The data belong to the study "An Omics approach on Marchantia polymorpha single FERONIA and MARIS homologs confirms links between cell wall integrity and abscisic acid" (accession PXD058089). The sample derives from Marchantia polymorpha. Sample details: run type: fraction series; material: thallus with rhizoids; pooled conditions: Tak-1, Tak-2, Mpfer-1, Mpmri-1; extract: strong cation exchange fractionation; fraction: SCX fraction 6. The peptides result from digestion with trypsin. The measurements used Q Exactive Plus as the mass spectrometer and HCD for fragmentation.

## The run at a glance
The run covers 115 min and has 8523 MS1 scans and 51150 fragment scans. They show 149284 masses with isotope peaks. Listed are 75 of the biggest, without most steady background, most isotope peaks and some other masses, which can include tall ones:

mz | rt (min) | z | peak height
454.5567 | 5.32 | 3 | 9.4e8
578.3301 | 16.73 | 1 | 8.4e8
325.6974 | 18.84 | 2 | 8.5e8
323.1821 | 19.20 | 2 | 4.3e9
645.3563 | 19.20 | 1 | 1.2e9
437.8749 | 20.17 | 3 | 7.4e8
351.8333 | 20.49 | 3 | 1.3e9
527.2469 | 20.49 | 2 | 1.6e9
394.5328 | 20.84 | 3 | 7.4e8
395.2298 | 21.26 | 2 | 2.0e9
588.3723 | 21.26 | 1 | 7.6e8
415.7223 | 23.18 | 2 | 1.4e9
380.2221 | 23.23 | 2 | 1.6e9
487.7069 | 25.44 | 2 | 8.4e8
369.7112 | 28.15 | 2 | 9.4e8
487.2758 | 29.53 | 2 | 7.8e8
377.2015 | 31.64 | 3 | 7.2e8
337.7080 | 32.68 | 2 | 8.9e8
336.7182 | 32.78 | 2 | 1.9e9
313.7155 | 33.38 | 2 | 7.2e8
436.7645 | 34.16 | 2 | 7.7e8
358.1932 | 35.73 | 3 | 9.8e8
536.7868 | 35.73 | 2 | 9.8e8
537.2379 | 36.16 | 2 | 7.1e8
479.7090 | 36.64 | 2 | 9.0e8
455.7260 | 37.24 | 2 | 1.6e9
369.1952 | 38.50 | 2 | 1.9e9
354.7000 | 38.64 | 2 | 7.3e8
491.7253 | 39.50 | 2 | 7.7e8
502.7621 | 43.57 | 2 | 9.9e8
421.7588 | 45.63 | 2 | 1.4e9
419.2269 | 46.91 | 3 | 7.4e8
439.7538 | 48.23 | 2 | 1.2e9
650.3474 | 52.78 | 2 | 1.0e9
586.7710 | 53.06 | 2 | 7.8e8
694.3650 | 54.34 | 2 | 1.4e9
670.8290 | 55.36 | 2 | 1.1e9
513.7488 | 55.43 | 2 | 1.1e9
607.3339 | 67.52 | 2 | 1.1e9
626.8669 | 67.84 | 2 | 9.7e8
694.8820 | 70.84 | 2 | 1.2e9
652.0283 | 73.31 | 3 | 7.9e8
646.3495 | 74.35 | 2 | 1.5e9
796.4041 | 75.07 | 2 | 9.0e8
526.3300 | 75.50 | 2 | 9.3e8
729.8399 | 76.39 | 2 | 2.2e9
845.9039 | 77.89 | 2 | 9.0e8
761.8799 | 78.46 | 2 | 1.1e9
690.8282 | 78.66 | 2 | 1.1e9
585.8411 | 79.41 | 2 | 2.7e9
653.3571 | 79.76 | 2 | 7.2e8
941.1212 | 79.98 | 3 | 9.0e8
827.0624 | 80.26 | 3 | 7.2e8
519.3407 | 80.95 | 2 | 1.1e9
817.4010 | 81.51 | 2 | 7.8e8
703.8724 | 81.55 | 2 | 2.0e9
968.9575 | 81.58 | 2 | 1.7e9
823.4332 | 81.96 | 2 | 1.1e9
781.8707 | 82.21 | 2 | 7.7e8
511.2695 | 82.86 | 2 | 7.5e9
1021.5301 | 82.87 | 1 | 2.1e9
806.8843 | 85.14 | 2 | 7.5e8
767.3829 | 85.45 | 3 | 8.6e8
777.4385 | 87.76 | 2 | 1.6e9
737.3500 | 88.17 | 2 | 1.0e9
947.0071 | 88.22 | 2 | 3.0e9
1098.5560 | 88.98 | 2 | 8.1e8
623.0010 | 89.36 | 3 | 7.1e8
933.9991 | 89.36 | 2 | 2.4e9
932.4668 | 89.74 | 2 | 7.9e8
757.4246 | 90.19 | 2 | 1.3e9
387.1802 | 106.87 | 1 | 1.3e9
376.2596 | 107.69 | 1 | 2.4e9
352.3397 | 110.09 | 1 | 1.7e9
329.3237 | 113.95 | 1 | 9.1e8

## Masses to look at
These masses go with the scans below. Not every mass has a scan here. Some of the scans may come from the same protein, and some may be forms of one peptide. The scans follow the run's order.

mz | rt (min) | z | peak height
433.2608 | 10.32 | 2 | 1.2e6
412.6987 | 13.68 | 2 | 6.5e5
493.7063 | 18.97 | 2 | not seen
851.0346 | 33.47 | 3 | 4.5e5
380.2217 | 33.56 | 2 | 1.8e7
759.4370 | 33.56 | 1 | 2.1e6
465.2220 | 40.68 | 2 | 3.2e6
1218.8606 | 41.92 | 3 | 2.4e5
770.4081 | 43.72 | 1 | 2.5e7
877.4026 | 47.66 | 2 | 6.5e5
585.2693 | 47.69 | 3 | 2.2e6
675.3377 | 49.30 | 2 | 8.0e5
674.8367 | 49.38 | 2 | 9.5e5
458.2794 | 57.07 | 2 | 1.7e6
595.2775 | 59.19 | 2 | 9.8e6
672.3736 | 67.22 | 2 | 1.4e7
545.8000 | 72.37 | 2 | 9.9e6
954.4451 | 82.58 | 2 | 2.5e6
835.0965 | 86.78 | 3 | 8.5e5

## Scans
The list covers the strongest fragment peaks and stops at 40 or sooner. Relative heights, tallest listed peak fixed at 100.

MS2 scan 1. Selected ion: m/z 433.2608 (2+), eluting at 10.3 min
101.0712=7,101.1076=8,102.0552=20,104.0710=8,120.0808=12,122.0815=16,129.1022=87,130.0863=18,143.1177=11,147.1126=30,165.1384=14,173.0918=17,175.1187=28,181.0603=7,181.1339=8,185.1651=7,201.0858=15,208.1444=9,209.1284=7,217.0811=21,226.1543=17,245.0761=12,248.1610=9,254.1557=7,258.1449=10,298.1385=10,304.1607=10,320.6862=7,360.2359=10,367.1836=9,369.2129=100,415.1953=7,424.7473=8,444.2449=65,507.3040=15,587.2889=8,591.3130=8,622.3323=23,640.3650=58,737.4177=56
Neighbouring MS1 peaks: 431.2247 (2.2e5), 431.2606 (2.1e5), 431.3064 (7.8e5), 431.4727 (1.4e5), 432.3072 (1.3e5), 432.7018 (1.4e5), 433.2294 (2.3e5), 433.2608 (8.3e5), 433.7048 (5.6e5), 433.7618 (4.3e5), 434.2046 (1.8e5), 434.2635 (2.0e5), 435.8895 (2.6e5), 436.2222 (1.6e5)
Leading candidate: KPPVPAEK (high)
From: DUF3598 domain-containing protein (Mp_3g21680, A0AAF6B3B5)
Fragment matches:
101.0712=7 ?,101.1076=8 a1,102.0552=20 imm E,104.0710=8 ?,120.0808=12 ?,122.0815=16 ?,129.1022=87 y1-H2O,130.0863=18 y1-NH3,143.1177=11 ?,147.1126=30 y1,165.1384=14 ?,173.0918=17 internal AE-CO,175.1187=28 ?,181.0603=7 ?,181.1339=8 ?,185.1651=7 ?,201.0858=15 internal AE,208.1444=9 b2-H2O,209.1284=7 b2-NH3,217.0811=21 ?,226.1543=17 b2,245.0761=12 ?,248.1610=9 ?,254.1557=7 ?,258.1449=10 y2-H2O,298.1385=10 internal PAE,304.1607=10 ?,320.6862=7 y6++,360.2359=10 ?,367.1836=9 ?,369.2129=100 y7++,415.1953=7 ?,424.7473=8 p-NH3++,444.2449=65 y4,507.3040=15 ?,587.2889=8 ?,591.3130=8 internal PPVPAE,622.3323=23 ?,640.3650=58 y6,737.4177=56 y7

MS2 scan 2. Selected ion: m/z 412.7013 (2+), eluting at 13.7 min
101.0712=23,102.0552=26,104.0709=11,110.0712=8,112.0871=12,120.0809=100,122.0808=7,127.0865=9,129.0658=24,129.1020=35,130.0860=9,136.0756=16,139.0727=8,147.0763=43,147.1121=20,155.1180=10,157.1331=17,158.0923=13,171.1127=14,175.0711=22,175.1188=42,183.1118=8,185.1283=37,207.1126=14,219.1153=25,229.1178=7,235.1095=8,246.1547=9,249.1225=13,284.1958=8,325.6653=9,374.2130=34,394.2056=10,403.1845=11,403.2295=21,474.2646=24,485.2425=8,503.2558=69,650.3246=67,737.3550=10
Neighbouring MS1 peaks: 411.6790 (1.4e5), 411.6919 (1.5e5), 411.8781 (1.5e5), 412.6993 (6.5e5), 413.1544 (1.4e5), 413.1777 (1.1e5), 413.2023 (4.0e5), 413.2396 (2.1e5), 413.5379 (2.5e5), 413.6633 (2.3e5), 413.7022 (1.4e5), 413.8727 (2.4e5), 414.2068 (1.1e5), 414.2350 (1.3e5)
Leading candidate: SSFEQAR (fairly high)
From: Uncharacterized protein (AXG93_1040s1100, A0A176VI24)
Fragment matches:
101.0712=23 imm Q,102.0552=26 imm E,104.0709=11 ?,110.0712=8 ?,112.0871=12 imm R-NH3,120.0809=100 imm F,122.0808=7 ?,127.0865=9 ?,129.0658=24 ?,129.1020=35 ?,130.0860=9 ?,136.0756=16 ?,139.0727=8 ?,147.0763=43 a2,147.1121=20 ?,155.1180=10 ?,157.1331=17 ?,158.0923=13 y1-NH3,171.1127=14 ?,175.0711=22 b2,175.1188=42 y1,183.1118=8 ?,185.1283=37 ?,207.1126=14 ?,219.1153=25 ?,229.1178=7 ?,235.1095=8 ?,246.1547=9 y2,249.1225=13 ?,284.1958=8 ?,325.6653=9 y5++,374.2130=34 y3,394.2056=10 ?,403.1845=11 ?,403.2295=21 ?,474.2646=24 ?,485.2425=8 y4-H2O,503.2558=69 y4,650.3246=67 y5,737.3550=10 y6

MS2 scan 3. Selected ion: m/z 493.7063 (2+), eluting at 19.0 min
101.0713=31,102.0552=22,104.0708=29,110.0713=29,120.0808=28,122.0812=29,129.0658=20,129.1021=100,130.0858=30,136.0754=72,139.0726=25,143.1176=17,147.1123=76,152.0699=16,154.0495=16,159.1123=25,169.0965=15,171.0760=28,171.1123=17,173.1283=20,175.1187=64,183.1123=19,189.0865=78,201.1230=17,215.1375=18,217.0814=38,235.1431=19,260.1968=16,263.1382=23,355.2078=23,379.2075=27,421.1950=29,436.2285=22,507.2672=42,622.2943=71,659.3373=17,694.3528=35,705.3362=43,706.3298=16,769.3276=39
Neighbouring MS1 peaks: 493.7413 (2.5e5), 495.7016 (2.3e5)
Leading candidate: SEM[Oxidation]DANFR as its M+1 isotope (high)
From: Myb-like domain-containing protein (AXG93_1163s1120, A0A176VWE5)
Fragment matches:
101.0713=31 ?,102.0552=22 imm E,104.0708=29 ?,110.0713=29 ?,120.0808=28 imm F,122.0812=29 ?,129.0658=20 ?,129.1021=100 ?,130.0858=30 ?,136.0754=72 ?,139.0726=25 ?,143.1176=17 ?,147.1123=76 ?,152.0699=16 ?,154.0495=16 ?,159.1123=25 ?,169.0965=15 ?,171.0760=28 ?,171.1123=17 ?,173.1283=20 ?,175.1187=64 y1,183.1123=19 ?,189.0865=78 a2,201.1230=17 ?,215.1375=18 ?,217.0814=38 b2,235.1431=19 ?,260.1968=16 ?,263.1382=23 ?,355.2078=23 ?,379.2075=27 ?,421.1950=29 ?,436.2285=22 y3,507.2672=42 y4,622.2943=71 y5,659.3373=17 ?,694.3528=35 ?,705.3362=43 ?,706.3298=16 ?,769.3276=39 y6

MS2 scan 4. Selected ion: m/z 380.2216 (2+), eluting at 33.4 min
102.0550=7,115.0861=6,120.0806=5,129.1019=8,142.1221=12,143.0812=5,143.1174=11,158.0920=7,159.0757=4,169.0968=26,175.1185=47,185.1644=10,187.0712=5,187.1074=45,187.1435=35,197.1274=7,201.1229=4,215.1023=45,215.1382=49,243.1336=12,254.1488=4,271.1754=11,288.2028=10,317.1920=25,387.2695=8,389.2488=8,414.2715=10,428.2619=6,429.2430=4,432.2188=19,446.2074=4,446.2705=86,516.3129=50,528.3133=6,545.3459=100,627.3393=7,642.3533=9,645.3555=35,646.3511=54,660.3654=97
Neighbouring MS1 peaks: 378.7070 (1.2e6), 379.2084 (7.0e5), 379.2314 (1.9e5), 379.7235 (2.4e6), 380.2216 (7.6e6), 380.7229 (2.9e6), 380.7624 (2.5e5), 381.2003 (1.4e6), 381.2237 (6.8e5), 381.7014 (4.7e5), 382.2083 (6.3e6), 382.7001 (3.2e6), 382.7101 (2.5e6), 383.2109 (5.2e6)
Leading candidate: VDVGTIR (high)
From: DUF3598 domain-containing protein (Mp_3g21680, A0AAF6B3B5)
Fragment matches:
102.0550=7 ?,115.0861=6 ?,120.0806=5 ?,129.1019=8 ?,142.1221=12 ?,143.0812=5 ?,143.1174=11 ?,158.0920=7 y1-NH3,159.0757=4 internal GT,169.0968=26 ?,175.1185=47 y1,185.1644=10 ?,187.0712=5 ?,187.1074=45 a2,187.1435=35 internal TI-CO,197.1274=7 internal TI-H2O,201.1229=4 ?,215.1023=45 b2,215.1382=49 internal TI,243.1336=12 ?,254.1488=4 ?,271.1754=11 y2-NH3,288.2028=10 y2,317.1920=25 ?,387.2695=8 ?,389.2488=8 y3,414.2715=10 ?,428.2619=6 y4-H2O,429.2430=4 y4-NH3,432.2188=19 ?,446.2074=4 ?,446.2705=86 y4,516.3129=50 ?,528.3133=6 y5-NH3,545.3459=100 ?,627.3393=7 ?,642.3533=9 y6-H2O,645.3555=35 ?,646.3511=54 ?,660.3654=97 y6

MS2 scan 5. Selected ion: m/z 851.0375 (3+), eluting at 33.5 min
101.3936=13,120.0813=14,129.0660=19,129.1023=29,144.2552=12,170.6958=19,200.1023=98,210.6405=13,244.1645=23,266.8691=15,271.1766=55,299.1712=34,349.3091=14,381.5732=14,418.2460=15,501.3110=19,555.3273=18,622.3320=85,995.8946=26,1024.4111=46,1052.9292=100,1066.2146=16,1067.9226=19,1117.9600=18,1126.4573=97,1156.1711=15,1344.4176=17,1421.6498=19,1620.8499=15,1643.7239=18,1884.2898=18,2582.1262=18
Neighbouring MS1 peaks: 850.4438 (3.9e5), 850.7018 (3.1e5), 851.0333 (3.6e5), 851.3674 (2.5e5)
Leading candidate: GAAVFGGGGGGGDDKDGEDEDADEKPK as its M+1 isotope (fairly high)
From: Ribosomal protein S35, mitochondrial (Mp_4g05070, A0AAF6B6I4)
Fragment matches:
101.3936=13 ?,120.0813=14 imm F,129.0660=19 b2,129.1023=29 y1-H2O,144.2552=12 ?,170.6958=19 ?,200.1023=98 b3,210.6405=13 ?,244.1645=23 y2,266.8691=15 ?,271.1766=55 a4,299.1712=34 b4,349.3091=14 ?,381.5732=14 ?,418.2460=15 ?,501.3110=19 y4,555.3273=18 ?,622.3320=85 ?,995.8946=26 y20++,1024.4111=46 y21++,1052.9292=100 y22++,1066.2146=16 ?,1067.9226=19 ?,1117.9600=18 y23-NH3++,1126.4573=97 y23++,1156.1711=15 ?,1344.4176=17 ?,1421.6498=19 ?,1620.8499=15 ?,1643.7239=18 ?,1884.2898=18 ?,2582.1262=18 ?

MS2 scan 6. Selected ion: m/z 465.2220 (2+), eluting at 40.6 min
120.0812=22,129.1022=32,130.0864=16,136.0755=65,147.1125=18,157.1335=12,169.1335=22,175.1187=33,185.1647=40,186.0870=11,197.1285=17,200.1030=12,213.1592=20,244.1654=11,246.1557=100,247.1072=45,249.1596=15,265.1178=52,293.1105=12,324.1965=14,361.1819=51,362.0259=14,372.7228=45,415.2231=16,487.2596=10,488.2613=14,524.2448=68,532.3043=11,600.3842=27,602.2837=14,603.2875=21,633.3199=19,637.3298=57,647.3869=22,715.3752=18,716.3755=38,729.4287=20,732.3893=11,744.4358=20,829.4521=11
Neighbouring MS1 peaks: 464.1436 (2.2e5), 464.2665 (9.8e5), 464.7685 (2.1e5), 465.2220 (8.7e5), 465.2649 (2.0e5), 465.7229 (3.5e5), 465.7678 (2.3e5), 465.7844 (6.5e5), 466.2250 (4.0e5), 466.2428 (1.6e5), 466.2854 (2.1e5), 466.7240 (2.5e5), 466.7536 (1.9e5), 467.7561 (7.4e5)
Leading candidate: EYLYDAR (high)
From: DUF3598 domain-containing protein (Mp_3g21680, A0AAF6B3B5)
Fragment matches:
120.0812=22 ?,129.1022=32 ?,130.0864=16 ?,136.0755=65 imm Y,147.1125=18 ?,157.1335=12 ?,169.1335=22 ?,175.1187=33 y1,185.1647=40 ?,186.0870=11 ?,197.1285=17 ?,200.1030=12 ?,213.1592=20 ?,244.1654=11 ?,246.1557=100 y2,247.1072=45 ?,249.1596=15 ?,265.1178=52 a2,293.1105=12 b2,324.1965=14 ?,361.1819=51 y3,362.0259=14 ?,372.7228=45 ?,415.2231=16 ?,487.2596=10 ?,488.2613=14 ?,524.2448=68 y4,532.3043=11 ?,600.3842=27 ?,602.2837=14 ?,603.2875=21 ?,633.3199=19 ?,637.3298=57 y5,647.3869=22 ?,715.3752=18 ?,716.3755=38 ?,729.4287=20 ?,732.3893=11 ?,744.4358=20 ?,829.4521=11 ?

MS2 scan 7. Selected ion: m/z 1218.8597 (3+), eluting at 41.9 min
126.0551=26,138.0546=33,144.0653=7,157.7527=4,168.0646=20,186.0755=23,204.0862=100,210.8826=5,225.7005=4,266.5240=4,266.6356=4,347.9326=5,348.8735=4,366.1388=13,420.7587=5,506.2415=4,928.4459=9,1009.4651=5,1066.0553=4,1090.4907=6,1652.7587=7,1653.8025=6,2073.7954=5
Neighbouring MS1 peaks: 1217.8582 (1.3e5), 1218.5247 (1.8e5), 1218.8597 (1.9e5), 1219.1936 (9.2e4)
Leading candidate: not identified

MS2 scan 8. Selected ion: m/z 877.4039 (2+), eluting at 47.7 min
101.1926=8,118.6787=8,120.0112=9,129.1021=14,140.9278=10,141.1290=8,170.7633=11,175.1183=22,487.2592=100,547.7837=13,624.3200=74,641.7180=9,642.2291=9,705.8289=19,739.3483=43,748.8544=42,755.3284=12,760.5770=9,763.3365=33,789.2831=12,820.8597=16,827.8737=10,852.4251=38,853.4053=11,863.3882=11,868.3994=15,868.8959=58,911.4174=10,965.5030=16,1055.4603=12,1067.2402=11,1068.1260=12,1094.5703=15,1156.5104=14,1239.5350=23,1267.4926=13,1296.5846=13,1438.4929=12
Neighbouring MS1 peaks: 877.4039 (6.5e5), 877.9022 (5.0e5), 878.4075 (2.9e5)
Leading candidate: LDDNSDELLDHPSQR (high)
From: Myb-like domain-containing protein (AXG93_1163s1120, A0A176VWE5)
Fragment matches:
101.1926=8 ?,118.6787=8 ?,120.0112=9 ?,129.1021=14 ?,140.9278=10 ?,141.1290=8 ?,170.7633=11 ?,175.1183=22 y1,487.2592=100 y4,547.7837=13 y9++,624.3200=74 y5,641.7180=9 ?,642.2291=9 b6-H2O,705.8289=19 y12++,739.3483=43 y6,748.8544=42 ?,755.3284=12 ?,760.5770=9 ?,763.3365=33 y13++,789.2831=12 b7,820.8597=16 y14++,827.8737=10 ?,852.4251=38 y7,853.4053=11 ?,863.3882=11 ?,868.3994=15 p-H2O++,868.8959=58 p-NH3++,911.4174=10 ?,965.5030=16 y8,1055.4603=12 ?,1067.2402=11 ?,1068.1260=12 ?,1094.5703=15 y9,1156.5104=14 ?,1239.5350=23 ?,1267.4926=13 ?,1296.5846=13 ?,1438.4929=12 ?

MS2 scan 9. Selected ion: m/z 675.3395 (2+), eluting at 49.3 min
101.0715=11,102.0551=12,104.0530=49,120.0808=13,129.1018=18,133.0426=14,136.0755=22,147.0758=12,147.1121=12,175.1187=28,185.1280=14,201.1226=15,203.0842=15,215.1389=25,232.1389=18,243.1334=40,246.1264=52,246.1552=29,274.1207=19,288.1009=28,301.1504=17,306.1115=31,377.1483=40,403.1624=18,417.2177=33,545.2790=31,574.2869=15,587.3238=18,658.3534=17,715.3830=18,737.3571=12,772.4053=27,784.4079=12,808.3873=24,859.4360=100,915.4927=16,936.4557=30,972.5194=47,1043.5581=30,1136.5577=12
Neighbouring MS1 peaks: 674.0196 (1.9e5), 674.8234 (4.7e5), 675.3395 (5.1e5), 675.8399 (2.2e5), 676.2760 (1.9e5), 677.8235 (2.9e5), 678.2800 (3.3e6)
Leading candidate: SSMALSNLQGQGR as its M+1 isotope (high)
From: Lunapark zinc ribbon domain-containing protein (AXG93_3217s1540, A0A176VWK3)
Fragment matches:
101.0715=11 imm Q,102.0551=12 ?,104.0530=49 imm M,120.0808=13 ?,129.1018=18 ?,133.0426=14 ?,136.0755=22 ?,147.0758=12 a2,147.1121=12 ?,175.1187=28 y1,185.1280=14 internal AL,201.1226=15 internal LS,203.0842=15 internal MA,215.1389=25 ?,232.1389=18 y2,243.1334=40 ?,246.1264=52 ?,246.1552=29 ?,274.1207=19 ?,288.1009=28 b3-H2O,301.1504=17 ?,306.1115=31 b3,377.1483=40 b4,403.1624=18 ?,417.2177=33 y4,545.2790=31 y5,574.2869=15 ?,587.3238=18 ?,658.3534=17 ?,715.3830=18 ?,737.3571=12 ?,772.4053=27 y7,784.4079=12 ?,808.3873=24 ?,859.4360=100 y8,915.4927=16 ?,936.4557=30 ?,972.5194=47 y9,1043.5581=30 y10,1136.5577=12 ?

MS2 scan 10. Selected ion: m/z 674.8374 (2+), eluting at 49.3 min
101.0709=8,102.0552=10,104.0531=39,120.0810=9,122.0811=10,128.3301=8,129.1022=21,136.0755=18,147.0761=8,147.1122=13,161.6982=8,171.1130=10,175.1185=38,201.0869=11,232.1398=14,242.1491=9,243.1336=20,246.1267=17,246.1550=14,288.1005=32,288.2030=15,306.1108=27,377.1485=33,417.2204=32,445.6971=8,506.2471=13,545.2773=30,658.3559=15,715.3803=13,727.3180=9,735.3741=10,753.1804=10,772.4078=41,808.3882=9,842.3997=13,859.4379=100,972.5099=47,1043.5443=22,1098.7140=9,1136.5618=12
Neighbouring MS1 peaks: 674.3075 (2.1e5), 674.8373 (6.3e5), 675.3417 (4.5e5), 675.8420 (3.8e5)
Leading candidate: SSMALSNLQGQGR (high)
From: Lunapark zinc ribbon domain-containing protein (AXG93_3217s1540, A0A176VWK3)
Fragment matches:
101.0709=8 imm Q,102.0552=10 ?,104.0531=39 imm M,120.0810=9 ?,122.0811=10 ?,128.3301=8 ?,129.1022=21 ?,136.0755=18 ?,147.0761=8 a2,147.1122=13 ?,161.6982=8 ?,171.1130=10 ?,175.1185=38 y1,201.0869=11 ?,232.1398=14 y2,242.1491=9 internal LQ,243.1336=20 ?,246.1267=17 ?,246.1550=14 ?,288.1005=32 b3-H2O,288.2030=15 ?,306.1108=27 b3,377.1485=33 b4,417.2204=32 y4,445.6971=8 ?,506.2471=13 ?,545.2773=30 y5,658.3559=15 y6,715.3803=13 ?,727.3180=9 ?,735.3741=10 ?,753.1804=10 ?,772.4078=41 y7,808.3882=9 ?,842.3997=13 y8-NH3,859.4379=100 y8,972.5099=47 y9,1043.5443=22 y10,1098.7140=9 ?,1136.5618=12 ?

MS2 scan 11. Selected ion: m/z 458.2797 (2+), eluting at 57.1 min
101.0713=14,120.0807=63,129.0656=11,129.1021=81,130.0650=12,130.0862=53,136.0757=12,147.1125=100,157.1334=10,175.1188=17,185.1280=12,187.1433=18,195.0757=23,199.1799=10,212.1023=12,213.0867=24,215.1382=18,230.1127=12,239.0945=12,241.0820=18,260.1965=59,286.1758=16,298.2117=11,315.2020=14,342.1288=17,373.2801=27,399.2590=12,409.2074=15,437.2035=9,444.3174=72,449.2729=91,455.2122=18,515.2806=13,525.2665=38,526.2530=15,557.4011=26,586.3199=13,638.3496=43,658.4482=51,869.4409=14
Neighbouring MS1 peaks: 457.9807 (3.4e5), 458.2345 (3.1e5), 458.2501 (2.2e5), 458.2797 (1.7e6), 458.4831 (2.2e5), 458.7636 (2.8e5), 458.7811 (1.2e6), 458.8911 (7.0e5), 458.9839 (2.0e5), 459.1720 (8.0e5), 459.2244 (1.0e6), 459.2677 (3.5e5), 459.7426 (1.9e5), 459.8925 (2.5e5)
Leading candidate: QETLALIK (high)
From: Myb-like domain-containing protein (AXG93_1163s1120, A0A176VWE5)
Fragment matches:
101.0713=14 a1,120.0807=63 ?,129.0656=11 ?,129.1021=81 y1-H2O,130.0650=12 ?,130.0862=53 y1-NH3,136.0757=12 ?,147.1125=100 y1,157.1334=10 internal LA-CO,175.1188=17 ?,185.1280=12 internal LA,187.1433=18 internal TL-CO,195.0757=23 ?,199.1799=10 ?,212.1023=12 ?,213.0867=24 ?,215.1382=18 internal TL,230.1127=12 a2,239.0945=12 ?,241.0820=18 b2-NH3,260.1965=59 y2,286.1758=16 internal TLA,298.2117=11 internal LAL,315.2020=14 ?,342.1288=17 b3-NH3,373.2801=27 y3,399.2590=12 internal TLAL,409.2074=15 ?,437.2035=9 ?,444.3174=72 y4,449.2729=91 p-H2O++,455.2122=18 b4-NH3,515.2806=13 ?,525.2665=38 b5-H2O,526.2530=15 b5-NH3,557.4011=26 y5,586.3199=13 ?,638.3496=43 b6-H2O,658.4482=51 y6,869.4409=14 ?

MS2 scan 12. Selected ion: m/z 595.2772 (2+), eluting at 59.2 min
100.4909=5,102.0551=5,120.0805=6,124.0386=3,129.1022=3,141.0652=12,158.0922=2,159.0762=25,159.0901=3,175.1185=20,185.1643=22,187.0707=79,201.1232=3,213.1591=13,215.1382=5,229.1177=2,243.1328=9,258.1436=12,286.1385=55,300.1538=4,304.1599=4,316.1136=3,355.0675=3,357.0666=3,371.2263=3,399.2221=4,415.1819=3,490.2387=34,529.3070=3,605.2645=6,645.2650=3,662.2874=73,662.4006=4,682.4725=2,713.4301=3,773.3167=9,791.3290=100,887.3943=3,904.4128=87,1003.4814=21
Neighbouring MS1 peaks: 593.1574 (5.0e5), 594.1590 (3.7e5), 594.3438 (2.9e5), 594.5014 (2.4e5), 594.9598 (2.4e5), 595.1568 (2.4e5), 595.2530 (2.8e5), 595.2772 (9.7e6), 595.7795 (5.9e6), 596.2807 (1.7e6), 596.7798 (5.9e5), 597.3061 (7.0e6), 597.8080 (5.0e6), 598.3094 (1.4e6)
Leading candidate: GEVLEGDWER (high)
From: DUF3598 domain-containing protein (Mp_3g21680, A0AAF6B3B5)
Fragment matches:
100.4909=5 ?,102.0551=5 imm E,120.0805=6 ?,124.0386=3 ?,129.1022=3 ?,141.0652=12 ?,158.0922=2 y1-NH3,159.0762=25 a2,159.0901=3 imm W,175.1185=20 y1,185.1643=22 internal VL-CO,187.0707=79 b2,201.1232=3 internal EV-CO,213.1591=13 internal VL,215.1382=5 internal LE-CO,229.1177=2 internal EV,243.1328=9 internal LE,258.1436=12 a3,286.1385=55 b3,300.1538=4 internal LEG,304.1599=4 y2,316.1136=3 ?,355.0675=3 ?,357.0666=3 ?,371.2263=3 a4,399.2221=4 b4,415.1819=3 internal LEGD,490.2387=34 y3,529.3070=3 ?,605.2645=6 y4,645.2650=3 y5-NH3,662.2874=73 y5,662.4006=4 ?,682.4725=2 ?,713.4301=3 ?,773.3167=9 y6-H2O,791.3290=100 y6,887.3943=3 y7-NH3,904.4128=87 y7,1003.4814=21 y8

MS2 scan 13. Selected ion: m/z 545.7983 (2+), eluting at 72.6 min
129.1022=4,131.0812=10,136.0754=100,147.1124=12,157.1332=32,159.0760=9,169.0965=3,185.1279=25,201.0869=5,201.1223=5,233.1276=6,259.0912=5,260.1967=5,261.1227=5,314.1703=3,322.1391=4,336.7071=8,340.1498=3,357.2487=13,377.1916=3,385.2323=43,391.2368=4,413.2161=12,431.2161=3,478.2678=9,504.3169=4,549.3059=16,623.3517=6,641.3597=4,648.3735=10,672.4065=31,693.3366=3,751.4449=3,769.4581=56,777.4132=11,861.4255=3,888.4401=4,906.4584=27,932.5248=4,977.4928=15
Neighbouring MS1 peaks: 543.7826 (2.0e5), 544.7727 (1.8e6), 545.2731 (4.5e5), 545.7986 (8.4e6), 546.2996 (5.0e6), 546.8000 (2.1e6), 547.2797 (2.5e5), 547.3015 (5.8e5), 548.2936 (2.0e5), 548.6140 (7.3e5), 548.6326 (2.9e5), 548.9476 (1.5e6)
Leading candidate: LAEEVASMLK (fairly high)
From: Haloacid dehalogenase-like hydrolase domain-containing protein (AXG93_927s1110, A0A176VJC3)
Fragment matches:
129.1022=4 y1-H2O,131.0812=10 ?,136.0754=100 ?,147.1124=12 y1,157.1332=32 a2,159.0760=9 ?,169.0965=3 ?,185.1279=25 b2,201.0869=5 ?,201.1223=5 ?,233.1276=6 ?,259.0912=5 ?,260.1967=5 y2,261.1227=5 ?,314.1703=3 b3,322.1391=4 ?,336.7071=8 ?,340.1498=3 ?,357.2487=13 ?,377.1916=3 ?,385.2323=43 ?,391.2368=4 y3,413.2161=12 ?,431.2161=3 ?,478.2678=9 y4,504.3169=4 ?,549.3059=16 y5,623.3517=6 ?,641.3597=4 ?,648.3735=10 y6,672.4065=31 ?,693.3366=3 ?,751.4449=3 ?,769.4581=56 ?,777.4132=11 y7,861.4255=3 ?,888.4401=4 y8-H2O,906.4584=27 y8,932.5248=4 ?,977.4928=15 y9
Probable co-eluting peptide: SAYPPAFPLK (2+), giving b2 159.08, b3 322.14, y3 357.25, y4 504.32, y6 672.41, y7 769.46, y8 932.52

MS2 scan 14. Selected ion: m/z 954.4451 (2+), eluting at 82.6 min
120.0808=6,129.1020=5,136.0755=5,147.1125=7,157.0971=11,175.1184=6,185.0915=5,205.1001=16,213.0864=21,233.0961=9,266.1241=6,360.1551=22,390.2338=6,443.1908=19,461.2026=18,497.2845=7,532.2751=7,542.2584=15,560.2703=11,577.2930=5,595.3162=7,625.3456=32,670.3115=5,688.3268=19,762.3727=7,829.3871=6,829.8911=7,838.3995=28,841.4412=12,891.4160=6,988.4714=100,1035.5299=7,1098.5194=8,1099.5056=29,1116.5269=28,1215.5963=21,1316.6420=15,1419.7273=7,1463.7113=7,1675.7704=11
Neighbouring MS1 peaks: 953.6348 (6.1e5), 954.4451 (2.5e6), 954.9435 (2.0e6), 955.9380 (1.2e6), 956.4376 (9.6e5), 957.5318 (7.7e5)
Leading candidate: TMPDFTVQPEGWEGSVK (high)
From: Ribosomal protein S35, mitochondrial (Mp_4g05070, A0AAF6B6I4)
Fragment matches:
120.0808=6 imm F,129.1020=5 y1-H2O,136.0755=5 ?,147.1125=7 y1,157.0971=11 ?,175.1184=6 ?,185.0915=5 internal PD-CO,205.1001=16 a2,213.0864=21 internal PD,233.0961=9 b2,266.1241=6 ?,360.1551=22 internal PDF,390.2338=6 y4,443.1908=19 ?,461.2026=18 internal PDFT,497.2845=7 ?,532.2751=7 ?,542.2584=15 ?,560.2703=11 internal PDFTV,577.2930=5 ?,595.3162=7 ?,625.3456=32 ?,670.3115=5 ?,688.3268=19 y6-NH3,762.3727=7 y7,829.3871=6 y15-H2O++,829.8911=7 y15-NH3++,838.3995=28 y15++,841.4412=12 ?,891.4160=6 y8,988.4714=100 y9,1035.5299=7 ?,1098.5194=8 y10-H2O,1099.5056=29 y10-NH3,1116.5269=28 y10,1215.5963=21 y11,1316.6420=15 y12,1419.7273=7 ?,1463.7113=7 y13,1675.7704=11 ?

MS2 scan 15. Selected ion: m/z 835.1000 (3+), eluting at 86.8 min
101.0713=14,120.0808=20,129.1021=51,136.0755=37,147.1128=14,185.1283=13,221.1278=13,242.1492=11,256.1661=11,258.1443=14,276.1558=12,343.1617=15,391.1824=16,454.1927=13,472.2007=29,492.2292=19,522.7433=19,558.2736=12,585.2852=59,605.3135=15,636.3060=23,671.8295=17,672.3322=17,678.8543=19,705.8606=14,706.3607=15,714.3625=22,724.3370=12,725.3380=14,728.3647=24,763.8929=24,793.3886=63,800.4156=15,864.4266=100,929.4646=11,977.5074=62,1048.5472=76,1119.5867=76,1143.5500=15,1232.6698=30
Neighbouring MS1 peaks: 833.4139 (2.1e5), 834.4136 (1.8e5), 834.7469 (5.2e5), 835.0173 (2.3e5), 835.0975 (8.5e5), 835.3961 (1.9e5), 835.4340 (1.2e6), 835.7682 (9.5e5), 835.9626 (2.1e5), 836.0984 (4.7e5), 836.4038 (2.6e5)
Leading candidate: [Acetyl]-GDKEISKEDVQLAALASTITDEK (high)
From: Lunapark zinc ribbon domain-containing protein (AXG93_3217s1540, A0A176VWK3)
Fragment matches:
101.0713=14 imm Q,120.0808=20 ?,129.1021=51 y1-H2O,136.0755=37 ?,147.1128=14 y1,185.1283=13 internal LA,221.1278=13 ?,242.1492=11 internal QL,256.1661=11 internal LAA,258.1443=14 y2-H2O,276.1558=12 y2,343.1617=15 b3,391.1824=16 y3,454.1927=13 b4-H2O,472.2007=29 b4,492.2292=19 y4,522.7433=19 b9++,558.2736=12 ?,585.2852=59 b5,605.3135=15 y5,636.3060=23 b11++,671.8295=17 ?,672.3322=17 ?,678.8543=19 ?,705.8606=14 ?,706.3607=15 y6,714.3625=22 ?,724.3370=12 ?,725.3380=14 ?,728.3647=24 b13++,763.8929=24 b14++,793.3886=63 y7,800.4156=15 b7,864.4266=100 y8,929.4646=11 b8,977.5074=62 y9,1048.5472=76 y10,1119.5867=76 y11,1143.5500=15 b10,1232.6698=30 y12

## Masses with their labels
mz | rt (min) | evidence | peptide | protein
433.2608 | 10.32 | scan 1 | KPPVPAEK | DUF3598 domain-containing protein (A0AAF6B3B5)
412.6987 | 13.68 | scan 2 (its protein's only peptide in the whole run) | SSFEQAR | Uncharacterized protein (A0A176VI24) (rests on one peptide)
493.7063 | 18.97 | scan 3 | SEM[Oxidation]DANFR as its M+1 isotope | Myb-like domain-containing protein (A0A176VWE5)
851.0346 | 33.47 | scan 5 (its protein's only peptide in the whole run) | GAAVFGGGGGGGDDKDGEDEDADEKPK as its M+1 isotope | Ribosomal protein S35, mitochondrial (A0AAF6B6I4) (rests on one peptide)
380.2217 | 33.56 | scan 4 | VDVGTIR | DUF3598 domain-containing protein (A0AAF6B3B5)
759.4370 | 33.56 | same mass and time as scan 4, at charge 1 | VDVGTIR | DUF3598 domain-containing protein (A0AAF6B3B5)
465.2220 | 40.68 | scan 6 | EYLYDAR | DUF3598 domain-containing protein (A0AAF6B3B5)
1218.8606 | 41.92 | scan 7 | no label | -
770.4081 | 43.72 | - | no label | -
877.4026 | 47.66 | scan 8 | LDDNSDELLDHPSQR | Myb-like domain-containing protein (A0A176VWE5)
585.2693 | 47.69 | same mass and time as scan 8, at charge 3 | LDDNSDELLDHPSQR | Myb-like domain-containing protein (A0A176VWE5)
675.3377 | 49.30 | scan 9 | SSMALSNLQGQGR as its M+1 isotope | Lunapark zinc ribbon domain-containing protein (A0A176VWK3)
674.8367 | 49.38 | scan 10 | SSMALSNLQGQGR | Lunapark zinc ribbon domain-containing protein (A0A176VWK3)
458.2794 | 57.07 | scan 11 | QETLALIK | Myb-like domain-containing protein (A0A176VWE5)
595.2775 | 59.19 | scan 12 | GEVLEGDWER | DUF3598 domain-containing protein (A0AAF6B3B5)
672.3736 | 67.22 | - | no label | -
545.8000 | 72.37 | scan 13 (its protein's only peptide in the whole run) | LAEEVASMLK | Haloacid dehalogenase-like hydrolase domain-containing protein (A0A176VJC3) (rests on one peptide)
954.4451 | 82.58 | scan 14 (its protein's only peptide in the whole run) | TMPDFTVQPEGWEGSVK | Ribosomal protein S35, mitochondrial (A0AAF6B6I4) (rests on one peptide)
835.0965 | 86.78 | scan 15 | [Acetyl]-GDKEISKEDVQLAALASTITDEK | Lunapark zinc ribbon domain-containing protein (A0A176VWK3)

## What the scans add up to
- Scans 1, 4, 6 and 12: 4 peptides of DUF3598 domain-containing protein (Mp_3g21680, A0AAF6B3B5). These scans cover residues 163-170, 243-249, 385-391 and 404-413 of its 708 residues.
- Scans 3, 8 and 11: 3 peptides of Myb-like domain-containing protein (AXG93_1163s1120, A0A176VWE5). These scans cover residues 174-181, 184-191 and 578-592 of its 781 residues.
- Scans 5 and 14: 2 peptides of Ribosomal protein S35, mitochondrial (Mp_4g05070, A0AAF6B6I4). These scans cover residues 58-84 and 204-220 of its 324 residues.
- Scans 9, 10 and 15: 2 peptides of Lunapark zinc ribbon domain-containing protein (AXG93_3217s1540, A0A176VWK3). These scans cover residues 2-24 and 254-266 of its 425 residues.